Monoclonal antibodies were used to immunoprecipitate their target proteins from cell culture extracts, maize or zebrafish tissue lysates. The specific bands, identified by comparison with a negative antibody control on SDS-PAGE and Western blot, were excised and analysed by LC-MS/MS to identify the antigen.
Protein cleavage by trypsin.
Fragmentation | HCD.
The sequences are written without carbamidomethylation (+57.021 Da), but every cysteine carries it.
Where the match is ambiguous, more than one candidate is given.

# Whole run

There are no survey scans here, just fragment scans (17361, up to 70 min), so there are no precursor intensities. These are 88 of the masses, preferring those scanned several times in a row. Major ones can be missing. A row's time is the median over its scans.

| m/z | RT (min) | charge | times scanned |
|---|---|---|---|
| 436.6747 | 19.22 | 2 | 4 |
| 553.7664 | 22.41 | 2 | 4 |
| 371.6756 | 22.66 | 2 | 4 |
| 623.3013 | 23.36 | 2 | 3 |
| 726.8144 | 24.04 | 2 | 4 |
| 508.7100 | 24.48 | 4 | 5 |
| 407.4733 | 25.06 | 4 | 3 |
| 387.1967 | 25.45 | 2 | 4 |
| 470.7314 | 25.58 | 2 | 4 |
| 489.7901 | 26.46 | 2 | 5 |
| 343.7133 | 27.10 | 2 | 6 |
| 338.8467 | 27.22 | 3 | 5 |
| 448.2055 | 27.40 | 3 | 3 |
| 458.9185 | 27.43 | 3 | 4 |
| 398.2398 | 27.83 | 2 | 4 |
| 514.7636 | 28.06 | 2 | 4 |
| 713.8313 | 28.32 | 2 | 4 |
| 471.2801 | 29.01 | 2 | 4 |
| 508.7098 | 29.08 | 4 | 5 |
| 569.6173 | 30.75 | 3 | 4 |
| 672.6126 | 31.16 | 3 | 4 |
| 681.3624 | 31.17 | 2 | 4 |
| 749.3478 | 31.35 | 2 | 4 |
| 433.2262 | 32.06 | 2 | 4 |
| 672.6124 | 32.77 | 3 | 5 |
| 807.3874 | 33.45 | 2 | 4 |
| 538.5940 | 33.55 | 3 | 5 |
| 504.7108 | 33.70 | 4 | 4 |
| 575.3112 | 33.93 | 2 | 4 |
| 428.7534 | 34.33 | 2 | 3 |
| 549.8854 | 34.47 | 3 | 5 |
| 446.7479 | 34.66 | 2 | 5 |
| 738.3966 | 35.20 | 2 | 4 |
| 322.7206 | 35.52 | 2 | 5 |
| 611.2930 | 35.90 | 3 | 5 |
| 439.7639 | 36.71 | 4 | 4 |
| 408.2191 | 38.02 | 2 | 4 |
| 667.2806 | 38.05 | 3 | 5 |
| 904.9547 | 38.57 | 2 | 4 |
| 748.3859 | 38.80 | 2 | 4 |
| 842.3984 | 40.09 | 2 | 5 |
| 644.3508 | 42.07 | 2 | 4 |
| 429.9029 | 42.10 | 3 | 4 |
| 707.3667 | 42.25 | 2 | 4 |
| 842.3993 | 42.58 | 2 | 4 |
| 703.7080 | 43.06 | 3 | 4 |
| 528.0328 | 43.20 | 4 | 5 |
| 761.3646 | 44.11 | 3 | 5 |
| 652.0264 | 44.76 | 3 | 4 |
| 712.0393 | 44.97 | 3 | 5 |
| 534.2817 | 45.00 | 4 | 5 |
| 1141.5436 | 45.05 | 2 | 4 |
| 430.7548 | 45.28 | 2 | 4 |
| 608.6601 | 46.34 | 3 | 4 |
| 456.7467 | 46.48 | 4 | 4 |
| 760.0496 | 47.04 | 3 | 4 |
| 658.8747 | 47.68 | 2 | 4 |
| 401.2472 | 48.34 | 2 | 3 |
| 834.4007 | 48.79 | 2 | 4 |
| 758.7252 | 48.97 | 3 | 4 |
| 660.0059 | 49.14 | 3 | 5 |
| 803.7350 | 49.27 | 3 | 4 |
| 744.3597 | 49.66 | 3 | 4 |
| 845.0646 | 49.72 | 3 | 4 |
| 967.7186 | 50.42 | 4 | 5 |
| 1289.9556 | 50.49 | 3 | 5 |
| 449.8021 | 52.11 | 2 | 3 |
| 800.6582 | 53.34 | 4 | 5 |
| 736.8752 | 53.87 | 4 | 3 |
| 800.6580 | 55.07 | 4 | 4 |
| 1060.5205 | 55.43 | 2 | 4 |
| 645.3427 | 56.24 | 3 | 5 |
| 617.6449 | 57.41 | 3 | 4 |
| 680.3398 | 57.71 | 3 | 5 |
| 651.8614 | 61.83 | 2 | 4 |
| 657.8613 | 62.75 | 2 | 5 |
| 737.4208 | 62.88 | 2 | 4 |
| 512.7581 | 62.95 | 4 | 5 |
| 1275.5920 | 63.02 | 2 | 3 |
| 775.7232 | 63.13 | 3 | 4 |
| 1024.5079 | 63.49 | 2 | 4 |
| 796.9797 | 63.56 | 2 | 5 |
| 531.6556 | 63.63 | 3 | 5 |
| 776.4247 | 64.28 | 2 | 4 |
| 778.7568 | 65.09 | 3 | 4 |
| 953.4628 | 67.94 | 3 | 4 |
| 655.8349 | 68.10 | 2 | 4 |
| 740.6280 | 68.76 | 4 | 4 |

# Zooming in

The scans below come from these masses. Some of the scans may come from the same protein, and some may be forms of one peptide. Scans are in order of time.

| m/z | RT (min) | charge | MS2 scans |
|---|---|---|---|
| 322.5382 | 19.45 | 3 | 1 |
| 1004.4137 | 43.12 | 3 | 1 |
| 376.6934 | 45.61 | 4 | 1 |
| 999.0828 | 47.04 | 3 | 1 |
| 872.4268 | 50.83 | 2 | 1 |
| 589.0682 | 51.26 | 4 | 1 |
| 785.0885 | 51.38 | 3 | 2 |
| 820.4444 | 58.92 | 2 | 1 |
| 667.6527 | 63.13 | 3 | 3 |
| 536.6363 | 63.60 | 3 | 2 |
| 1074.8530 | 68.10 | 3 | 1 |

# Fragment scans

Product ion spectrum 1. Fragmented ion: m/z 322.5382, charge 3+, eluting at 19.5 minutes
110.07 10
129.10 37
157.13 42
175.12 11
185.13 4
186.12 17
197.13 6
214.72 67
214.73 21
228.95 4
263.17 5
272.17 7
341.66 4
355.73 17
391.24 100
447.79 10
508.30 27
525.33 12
ID: ALAGKPRPR
Assignment confidence: confident, 99%
Alternative assignments: none in contention
Identified fragments: 157.13: a2 | 175.12: y1 | 185.13: b2 | 186.12: internal GK | 263.17: y4^2+ | 272.17: y2 | 355.73: y6^2+ | 391.24: y7^2+ | 447.79: y8^2+ | 508.30: y4-NH3 | 525.33: y4

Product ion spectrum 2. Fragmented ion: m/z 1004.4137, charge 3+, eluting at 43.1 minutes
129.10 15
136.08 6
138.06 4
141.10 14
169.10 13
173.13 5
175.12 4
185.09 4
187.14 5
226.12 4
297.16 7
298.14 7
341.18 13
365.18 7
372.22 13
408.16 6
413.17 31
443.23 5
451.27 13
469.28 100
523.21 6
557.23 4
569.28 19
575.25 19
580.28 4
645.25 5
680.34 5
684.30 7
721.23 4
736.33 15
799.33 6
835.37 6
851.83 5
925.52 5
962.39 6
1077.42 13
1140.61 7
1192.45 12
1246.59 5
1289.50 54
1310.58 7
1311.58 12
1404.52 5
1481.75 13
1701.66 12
ID: MEKGEPYM[Oxidation]SIQPAEDPDDYDDGFSMK
Assignment confidence: fairly confident, 90%
Alternative assignments: none in contention
Identified fragments: 129.10: y1-H2O | 136.08: immonium Y | 297.16: internal QPA | 298.14: internal PAE | 365.18: y3 | 408.16: internal PYM[Oxidation] | 413.17: internal PAED | 557.23: b5-H2O | 569.28: y5 | 575.25: b5 | 645.25: y11^2+ | 684.30: y6 | 721.23: internal PDDYDD | 736.33: internal PYM[Oxidation]SIQ | 799.33: y7 | 835.37: b7 | 962.39: y8 | 1077.42: y9 | 1192.45: y10 | 1289.50: y11 | 1310.58: b11 | 1404.52: y12 | 1701.66: y15

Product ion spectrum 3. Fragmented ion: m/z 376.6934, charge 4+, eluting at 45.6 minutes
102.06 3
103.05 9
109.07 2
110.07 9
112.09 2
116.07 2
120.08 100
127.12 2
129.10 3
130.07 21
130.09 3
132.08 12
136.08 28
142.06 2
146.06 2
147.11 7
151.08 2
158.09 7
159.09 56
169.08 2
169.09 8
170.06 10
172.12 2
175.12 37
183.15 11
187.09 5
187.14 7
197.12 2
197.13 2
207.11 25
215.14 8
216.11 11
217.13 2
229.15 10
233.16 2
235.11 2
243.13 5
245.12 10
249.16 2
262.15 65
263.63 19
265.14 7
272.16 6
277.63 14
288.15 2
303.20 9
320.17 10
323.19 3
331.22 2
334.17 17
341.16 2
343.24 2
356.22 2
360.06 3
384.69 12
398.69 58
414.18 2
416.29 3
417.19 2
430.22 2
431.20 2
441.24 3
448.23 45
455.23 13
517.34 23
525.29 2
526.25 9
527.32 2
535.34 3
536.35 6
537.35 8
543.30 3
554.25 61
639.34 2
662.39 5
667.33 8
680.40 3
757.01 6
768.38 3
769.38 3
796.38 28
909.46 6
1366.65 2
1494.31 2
ID: MREHLELFWSR
Assignment confidence: confident, 99%
Alternative assignments: none in contention
Identified fragments: 102.06: immonium E | 110.07: immonium H | 112.09: immonium R-NH3 | 120.08: immonium F | 158.09: y1-NH3 | 159.09: immonium W | 175.12: y1 | 215.14: internal LE-CO | 216.11: y3-NH3^2+ | 243.13: internal LE | 245.12: y2-NH3 | 262.15: y2 | 277.63: b4^2+ | 288.15: b2 | 334.17: b5^2+ | 356.22: internal LEL | 398.69: b6^2+ | 417.19: b3 | 430.22: y3-H2O | 431.20: y3-NH3 | 448.23: y3 | 455.23: b7^2+ | 526.25: a4 | 554.25: b4 | 639.34: a5 | 667.33: b5 | 768.38: a6 | 796.38: b6 | 909.46: b7

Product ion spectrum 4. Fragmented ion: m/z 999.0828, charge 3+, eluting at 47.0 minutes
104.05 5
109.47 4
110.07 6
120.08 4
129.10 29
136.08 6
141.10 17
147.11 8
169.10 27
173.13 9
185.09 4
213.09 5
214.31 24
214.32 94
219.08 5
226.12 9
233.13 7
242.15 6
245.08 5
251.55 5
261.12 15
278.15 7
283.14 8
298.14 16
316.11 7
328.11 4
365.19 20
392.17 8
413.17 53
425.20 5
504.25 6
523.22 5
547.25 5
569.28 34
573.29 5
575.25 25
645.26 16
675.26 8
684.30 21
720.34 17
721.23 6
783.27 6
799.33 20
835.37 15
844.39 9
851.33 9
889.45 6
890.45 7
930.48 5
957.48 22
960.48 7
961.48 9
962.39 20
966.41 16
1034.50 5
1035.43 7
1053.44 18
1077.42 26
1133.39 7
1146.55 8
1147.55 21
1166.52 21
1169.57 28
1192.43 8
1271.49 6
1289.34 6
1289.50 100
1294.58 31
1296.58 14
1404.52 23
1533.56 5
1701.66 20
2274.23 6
Against scan 2, the neutral mass is about 15.99 Da lighter. Shared peaks include that scan's y6, y7, y8, y9, y11, y11^2+, y12 and y15. Moved by the same mass: that scan's b11 to 1294.58.
ID: MEKGEPYMSIQPAEDPDDYDDGFSMK
Assignment confidence: confident, 99%
Alternative assignments: none in contention
Identified fragments: 104.05: immonium M | 120.08: immonium F | 129.10: y1-H2O | 136.08: immonium Y | 141.10: internal PA-CO | 147.11: y1 | 169.10: internal PA | 185.09: internal DP-CO | 213.09: internal DP | 219.08: internal MS | 226.12: internal QP | 242.15: internal IQ | 245.08: internal ED | 261.12: y2-NH3 | 278.15: y2 | 298.14: internal PAE | 316.11: internal AED | 328.11: internal DPD | 365.19: y3 | 392.17: internal PYM | 413.17: internal PAED | 547.25: a5 | 569.28: y5 | 575.25: b5 | 645.26: y11^2+ | 684.30: y6 | 720.34: internal PYMSIQ | 721.23: internal PDDYDD | 799.33: y7 | 835.37: b7 | 851.33: y15^2+ | 962.39: y8 | 966.41: b8 | 1035.43: b9-H2O | 1053.44: b9 | 1077.42: y9 | 1166.52: b10 | 1271.49: y11-H2O | 1289.50: y11 | 1294.58: b11 | 1404.52: y12 | 1533.56: y13 | 1701.66: y15

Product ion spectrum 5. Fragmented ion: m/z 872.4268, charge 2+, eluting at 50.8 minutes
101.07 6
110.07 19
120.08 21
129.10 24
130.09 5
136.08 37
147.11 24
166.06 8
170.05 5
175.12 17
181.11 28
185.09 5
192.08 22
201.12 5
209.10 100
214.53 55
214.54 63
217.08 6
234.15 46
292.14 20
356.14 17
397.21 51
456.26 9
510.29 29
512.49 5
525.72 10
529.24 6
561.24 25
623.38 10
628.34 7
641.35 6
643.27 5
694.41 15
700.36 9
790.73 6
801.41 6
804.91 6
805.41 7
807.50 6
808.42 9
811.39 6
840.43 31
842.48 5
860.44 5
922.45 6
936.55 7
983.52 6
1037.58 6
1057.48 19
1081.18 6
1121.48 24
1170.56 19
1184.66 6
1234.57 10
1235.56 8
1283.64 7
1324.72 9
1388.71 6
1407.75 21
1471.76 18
ID: AHM[Oxidation]GM[Oxidation]FTELAILYSK
Assignment confidence: confident, 99%
Alternative assignments: none in contention
Identified fragments: 110.07: immonium H | 120.08: immonium F | 129.10: y1-H2O | 130.09: y1-NH3 | 136.08: immonium Y | 147.11: y1 | 181.11: a2 | 209.10: b2 | 234.15: y2 | 292.14: b3-CH4SO | 356.14: b3 | 397.21: y3 | 510.29: y4 | 525.72: b9^2+ | 561.24: b10^2+ | 623.38: y5 | 643.27: b6-CH4SO | 694.41: y6 | 807.50: y7 | 840.43: p-CH4SO^2+ | 1037.58: y9 | 1057.48: b10-CH4SO | 1121.48: b10 | 1170.56: b11-CH4SO | 1184.66: y10 | 1234.57: b11 | 1283.64: b12-CH4SO | 1324.72: y12-CH4SO | 1388.71: y12 | 1471.76: y13-CH4SO

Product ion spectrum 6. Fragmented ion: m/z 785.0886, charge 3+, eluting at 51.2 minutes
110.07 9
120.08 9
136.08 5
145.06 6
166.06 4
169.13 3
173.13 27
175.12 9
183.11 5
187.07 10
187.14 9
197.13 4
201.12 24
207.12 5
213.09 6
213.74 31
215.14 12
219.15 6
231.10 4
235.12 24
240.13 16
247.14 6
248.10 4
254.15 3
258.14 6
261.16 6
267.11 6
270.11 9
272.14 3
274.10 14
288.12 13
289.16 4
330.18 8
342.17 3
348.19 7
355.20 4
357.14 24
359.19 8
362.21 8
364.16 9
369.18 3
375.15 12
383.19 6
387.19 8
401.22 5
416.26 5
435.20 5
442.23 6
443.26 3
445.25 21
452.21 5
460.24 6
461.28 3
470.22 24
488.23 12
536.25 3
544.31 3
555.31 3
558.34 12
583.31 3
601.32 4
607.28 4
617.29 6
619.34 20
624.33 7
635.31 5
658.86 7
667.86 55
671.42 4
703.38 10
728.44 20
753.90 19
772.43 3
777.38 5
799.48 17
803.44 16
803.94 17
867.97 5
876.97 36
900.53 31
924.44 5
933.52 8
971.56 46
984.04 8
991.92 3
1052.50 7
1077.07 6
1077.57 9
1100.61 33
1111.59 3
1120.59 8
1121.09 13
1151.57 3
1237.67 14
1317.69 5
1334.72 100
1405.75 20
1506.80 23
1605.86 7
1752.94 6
ID: ISGETIFVTAPHEATAGIIGVNR
Assignment confidence: confident, 99%
Alternative assignments: none in contention
Identified fragments: 110.07: immonium H | 120.08: immonium F | 145.06: internal SG | 173.13: a2 | 175.12: y1 | 183.11: b2-H2O | 187.07: internal GE | 187.14: internal TI-CO | 197.13: internal TI-H2O | 201.12: b2 | 207.12: internal PH-CO | 213.09: internal ET-H2O | 215.14: internal TI | 219.15: internal FV-CO | 231.10: internal ET | 235.12: internal PH | 240.13: b3-H2O | 247.14: internal FV | 258.14: b3 | 261.16: internal IF | 267.11: internal HE | 270.11: internal GET-H2O | 272.14: y2-NH3 | 274.10: internal SGE | 288.12: internal GET | 289.16: y2 | 330.18: internal FVT-H2O | 348.19: internal FVT | 359.19: a4 | 362.21: internal TIF | 364.16: internal PHE | 369.18: b4-H2O | 375.15: internal SGET | 387.19: b4 | 435.20: internal APHE | 445.25: y4 | 460.24: a5 | 461.28: internal TIFV | 470.22: b5-H2O | 488.23: b5 | 536.25: internal PHEAT | 558.34: y5 | 583.31: b6-H2O | 601.32: b6 | 607.28: internal PHEATA | 619.34: y12^2+ | 658.86: y13-H2O^2+ | 667.86: y13^2+ | 671.42: y6 | 703.38: y14^2+ | 728.44: y7 | 753.90: y15^2+ | 799.48: y8 | 803.44: y16^2+ | 803.94: y16^2+ M+1 | 867.97: y17-H2O^2+ | 876.97: y17^2+ | 900.53: y9 | 933.52: y18^2+ | 971.56: y10 | 984.04: y19^2+ | 1077.07: y21^2+ | 1077.57: y21^2+ M+1 | 1100.61: y11 | 1111.59: y22-H2O^2+ | 1120.59: y22^2+ | 1121.09: y22^2+ M+1 | 1237.67: y12 | 1317.69: y13-NH3 | 1334.72: y13 | 1405.75: y14 | 1506.80: y15 | 1605.86: y16 | 1752.94: y17

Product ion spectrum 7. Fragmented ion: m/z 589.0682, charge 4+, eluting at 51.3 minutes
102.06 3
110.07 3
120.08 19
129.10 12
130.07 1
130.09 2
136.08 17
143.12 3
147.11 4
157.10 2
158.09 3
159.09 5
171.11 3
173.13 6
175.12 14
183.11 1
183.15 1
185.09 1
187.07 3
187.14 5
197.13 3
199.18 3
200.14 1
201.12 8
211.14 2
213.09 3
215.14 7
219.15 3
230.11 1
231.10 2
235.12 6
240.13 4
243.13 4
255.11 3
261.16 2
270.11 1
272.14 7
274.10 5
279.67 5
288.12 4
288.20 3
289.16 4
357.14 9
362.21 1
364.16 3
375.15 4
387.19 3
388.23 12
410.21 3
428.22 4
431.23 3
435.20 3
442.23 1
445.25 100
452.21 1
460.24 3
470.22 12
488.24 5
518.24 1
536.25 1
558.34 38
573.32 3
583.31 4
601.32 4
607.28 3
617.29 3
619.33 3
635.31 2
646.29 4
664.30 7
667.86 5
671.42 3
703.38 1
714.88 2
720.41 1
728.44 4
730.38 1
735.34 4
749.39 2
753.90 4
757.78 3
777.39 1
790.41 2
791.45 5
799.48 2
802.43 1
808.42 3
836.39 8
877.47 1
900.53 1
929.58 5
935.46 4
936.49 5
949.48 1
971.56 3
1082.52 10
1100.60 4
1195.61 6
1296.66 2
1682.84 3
The same neutral mass as scan 6, at another charge and at about the same time. Recurring here: scan 6's y8, y9, y10, y11, y12^2+, y13^2+, y14^2+ and y15^2+.
ID: ISGETIFVTAPHEATAGIIGVNR
Assignment confidence: confident, 99%
Alternative assignments: none in contention
Identified fragments: 102.06: immonium E | 110.07: immonium H | 120.08: immonium F | 129.10: internal GV-CO | 143.12: internal GI-CO | 157.10: internal GV | 158.09: y1-NH3 | 171.11: internal GI | 173.13: a2 | 175.12: y1 | 183.11: b2-H2O | 187.07: internal GE | 187.14: internal TI-CO | 197.13: internal TI-H2O | 201.12: b2 | 213.09: internal ET-H2O | 215.14: internal TI | 230.11: internal TAG | 231.10: internal ET | 235.12: internal PH | 240.13: b3-H2O | 261.16: internal IF | 270.11: internal GET-H2O | 272.14: y2-NH3 | 274.10: internal SGE | 279.67: y5^2+ | 288.12: internal GET | 289.16: y2 | 362.21: internal TIF | 364.16: internal PHE | 375.15: internal SGET | 387.19: b4 | 388.23: y3 | 428.22: y4-NH3 | 435.20: internal APHE | 445.25: y4 | 460.24: a5 | 470.22: b5-H2O | 488.24: b5 | 536.25: internal PHEAT | 558.34: y5 | 573.32: a6 | 583.31: b6-H2O | 601.32: b6 | 607.28: internal PHEATA | 619.33: y12^2+ | 667.86: y13^2+ | 671.42: y6 | 703.38: y14^2+ | 728.44: y7 | 730.38: b7-H2O | 753.90: y15^2+ | 799.48: y8 | 900.53: y9 | 971.56: y10 | 1100.60: y11 | 1682.84: b17

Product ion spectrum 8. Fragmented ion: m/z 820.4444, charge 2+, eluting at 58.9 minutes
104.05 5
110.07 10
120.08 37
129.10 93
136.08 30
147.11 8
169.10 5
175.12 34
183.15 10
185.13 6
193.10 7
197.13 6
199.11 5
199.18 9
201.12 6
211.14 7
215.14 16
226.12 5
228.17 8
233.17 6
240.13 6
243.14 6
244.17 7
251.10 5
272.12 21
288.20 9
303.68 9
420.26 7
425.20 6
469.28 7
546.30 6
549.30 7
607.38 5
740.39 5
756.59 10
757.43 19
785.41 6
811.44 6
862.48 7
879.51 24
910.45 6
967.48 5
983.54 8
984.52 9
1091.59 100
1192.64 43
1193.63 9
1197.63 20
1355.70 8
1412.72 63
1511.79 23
ID: KVGYTPDW[Dioxidation]IFLLR
Assignment confidence: fairly confident, 85%
Alternative assignments: none in contention
Identified fragments: 120.08: immonium F | 136.08: immonium Y | 175.12: y1 | 199.11: internal TP | 211.14: b2-NH3 | 228.17: b2 | 288.20: y2 | 546.30: y8^2+ | 549.30: b5 | 811.44: p-H2O^2+ | 862.48: y6-NH3 | 879.51: y6 | 1091.59: y8 | 1192.64: y9 | 1355.70: y10 | 1412.72: y11 | 1511.79: y12

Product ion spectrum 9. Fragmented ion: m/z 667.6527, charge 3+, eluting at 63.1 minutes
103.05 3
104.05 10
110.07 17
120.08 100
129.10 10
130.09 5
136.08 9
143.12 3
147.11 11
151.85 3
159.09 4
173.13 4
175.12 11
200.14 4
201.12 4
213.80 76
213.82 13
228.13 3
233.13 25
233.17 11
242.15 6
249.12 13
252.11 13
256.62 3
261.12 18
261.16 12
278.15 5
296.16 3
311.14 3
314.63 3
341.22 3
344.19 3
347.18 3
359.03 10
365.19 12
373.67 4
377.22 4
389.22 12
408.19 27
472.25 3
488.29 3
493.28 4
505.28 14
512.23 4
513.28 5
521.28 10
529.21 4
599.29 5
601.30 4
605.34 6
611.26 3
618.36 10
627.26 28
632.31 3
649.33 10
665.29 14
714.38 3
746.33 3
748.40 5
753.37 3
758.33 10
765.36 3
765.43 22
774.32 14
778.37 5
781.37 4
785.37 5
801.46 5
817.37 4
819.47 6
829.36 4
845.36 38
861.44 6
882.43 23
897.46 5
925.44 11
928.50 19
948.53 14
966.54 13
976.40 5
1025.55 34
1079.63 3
ID: HNIM[Oxidation]DFAMPYFIQVMK
Assignment confidence: confident, 99%
Alternative assignments: none in contention
Identified fragments: 104.05: immonium M | 110.07: immonium H | 120.08: immonium F | 129.10: y1-H2O | 130.09: y1-NH3 | 136.08: immonium Y | 147.11: y1 | 200.14: internal NI-CO | 228.13: internal NI | 233.17: internal FI-CO | 242.15: internal IQ | 252.11: b2 | 256.62: b4^2+ | 261.12: y2-NH3 | 261.16: internal FI | 278.15: y2 | 311.14: internal YF | 341.22: internal IQV | 347.18: b3-H2O | 365.19: b3 | 377.22: y3 | 389.22: internal FIQ | 408.19: internal PYF | 488.29: internal FIQV | 505.28: y4 | 512.23: b4 | 513.28: y8^2+ | 521.28: internal PYFI | 618.36: y5 | 627.26: b5 | 649.33: internal PYFIQ | 746.33: a6 | 748.40: y6-NH3 | 765.43: y6 | 774.32: b6 | 781.37: b7-CH4SO | 817.37: a7 | 845.36: b7 | 928.50: y7 | 976.40: b8 | 1025.55: y8

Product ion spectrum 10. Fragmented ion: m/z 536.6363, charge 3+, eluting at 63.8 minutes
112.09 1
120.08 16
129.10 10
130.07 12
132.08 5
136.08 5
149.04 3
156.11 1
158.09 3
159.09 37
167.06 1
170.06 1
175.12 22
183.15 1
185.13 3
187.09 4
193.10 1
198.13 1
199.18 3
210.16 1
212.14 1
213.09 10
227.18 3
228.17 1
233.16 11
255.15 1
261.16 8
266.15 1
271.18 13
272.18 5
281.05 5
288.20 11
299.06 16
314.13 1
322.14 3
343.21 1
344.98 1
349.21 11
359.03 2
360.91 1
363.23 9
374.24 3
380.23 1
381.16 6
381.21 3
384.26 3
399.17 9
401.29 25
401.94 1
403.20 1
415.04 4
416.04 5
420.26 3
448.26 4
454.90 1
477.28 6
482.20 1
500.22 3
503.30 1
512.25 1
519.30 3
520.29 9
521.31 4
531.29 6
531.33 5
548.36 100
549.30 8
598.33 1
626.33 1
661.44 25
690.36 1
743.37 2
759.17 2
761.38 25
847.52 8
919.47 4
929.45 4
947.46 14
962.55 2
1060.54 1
Relative to scan 8, the neutral mass is about 31.99 Da lighter. The peaks in common include scan 8's b2, b5, y1 and y2. Shifted by that mass: that scan's y6 to 847.52.
ID: KVGYTPDWIFLLR
Assignment confidence: confident, 99%
Alternative assignments: none in contention
Identified fragments: 112.09: immonium R-NH3 | 120.08: immonium F | 136.08: immonium Y | 158.09: y1-NH3 | 159.09: immonium W | 175.12: y1 | 199.18: internal LL-CO | 210.16: b2-H2O | 213.09: internal PD | 227.18: internal LL | 228.17: b2 | 233.16: internal IF-CO | 261.16: internal IF | 266.15: b5-H2O^2+ | 271.18: y2-NH3 | 288.20: y2 | 314.13: internal TPD | 322.14: internal GYT | 374.24: internal IFL | 384.26: y3-NH3 | 399.17: internal PDW | 401.29: y3 | 420.26: a4 | 448.26: b4 | 500.22: internal TPDW | 512.25: internal PDWI | 521.31: a5 | 531.29: b5-H2O | 531.33: y4-NH3 | 548.36: y4 | 549.30: b5 | 661.44: y5 | 743.37: b7-H2O | 761.38: b7 | 847.52: y6 | 919.47: a8 | 929.45: b8-H2O | 947.46: b8 | 962.55: y7 | 1060.54: b9

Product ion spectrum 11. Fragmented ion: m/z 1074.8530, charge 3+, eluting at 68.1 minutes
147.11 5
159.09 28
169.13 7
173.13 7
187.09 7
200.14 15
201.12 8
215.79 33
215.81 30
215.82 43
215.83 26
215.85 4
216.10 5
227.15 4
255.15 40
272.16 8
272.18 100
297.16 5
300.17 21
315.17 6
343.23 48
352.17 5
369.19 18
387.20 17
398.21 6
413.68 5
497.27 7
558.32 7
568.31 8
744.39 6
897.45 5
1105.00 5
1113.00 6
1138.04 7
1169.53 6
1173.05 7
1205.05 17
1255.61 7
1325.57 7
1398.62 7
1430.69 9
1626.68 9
ID: WISLNTVALVTDNAVYHW[Dioxidation]SM[Oxidation]EGESQPVK
Assignment confidence: doubtful, 35%
Alternative assignments: none in contention
Identified fragments: 147.11: y1 | 159.09: immonium W | 173.13: internal IS-CO | 201.12: internal IS | 216.10: internal NT | 272.16: internal TVA | 272.18: a2 | 297.16: internal SLN-H2O | 300.17: b2 | 315.17: internal SLN | 343.23: y3 | 369.19: b3-H2O | 387.20: b3 | 558.32: y5 | 744.39: y7 | 1113.00: y19^2+ | 1169.53: y20^2+ | 1173.05: y21-CH4SO^2+ | 1205.05: y21^2+ | 1325.57: y11 | 1398.62: y12-CH4SO

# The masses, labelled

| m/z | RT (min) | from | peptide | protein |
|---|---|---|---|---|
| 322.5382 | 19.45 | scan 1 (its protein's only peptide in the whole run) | ALAGKPRPR | TMEM161A (rests on one peptide) |
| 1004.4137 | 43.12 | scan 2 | MEKGEPYM[Oxidation]SIQPAEDPDDYDDGFSMK | SMARCE1 |
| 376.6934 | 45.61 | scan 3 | MREHLELFWSR | CLTC |
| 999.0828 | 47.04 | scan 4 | MEKGEPYMSIQPAEDPDDYDDGFSMK | SMARCE1 |
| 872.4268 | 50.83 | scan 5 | AHM[Oxidation]GM[Oxidation]FTELAILYSK | CLTC (or a close relative) |
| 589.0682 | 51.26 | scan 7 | ISGETIFVTAPHEATAGIIGVNR | CLTC |
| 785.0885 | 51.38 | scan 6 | ISGETIFVTAPHEATAGIIGVNR | CLTC |
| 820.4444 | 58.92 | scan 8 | KVGYTPDW[Dioxidation]IFLLR | CLTC (or a close relative) |
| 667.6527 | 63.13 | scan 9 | HNIM[Oxidation]DFAMPYFIQVMK | CLTC |
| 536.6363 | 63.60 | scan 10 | KVGYTPDWIFLLR | CLTC (or a close relative) |
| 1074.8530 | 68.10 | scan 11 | WISLNTVALVTDNAVYHW[Dioxidation]SM[Oxidation]EGESQPVK (only a guess) | CLTC, if the peptide is right |

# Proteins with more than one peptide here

- Scans 3, 5, 6, 7, 8, 9 and 10: 5 peptides of Clathrin heavy chain 1 (CLTC, Q00610, Homo sapiens). These scans cover residues 298-320, 507-519, 1312-1326, 1332-1342 and 1589-1604 of its 1675 residues. 2 of the peptides could also come from a close relative. Scan 11 may belong here too.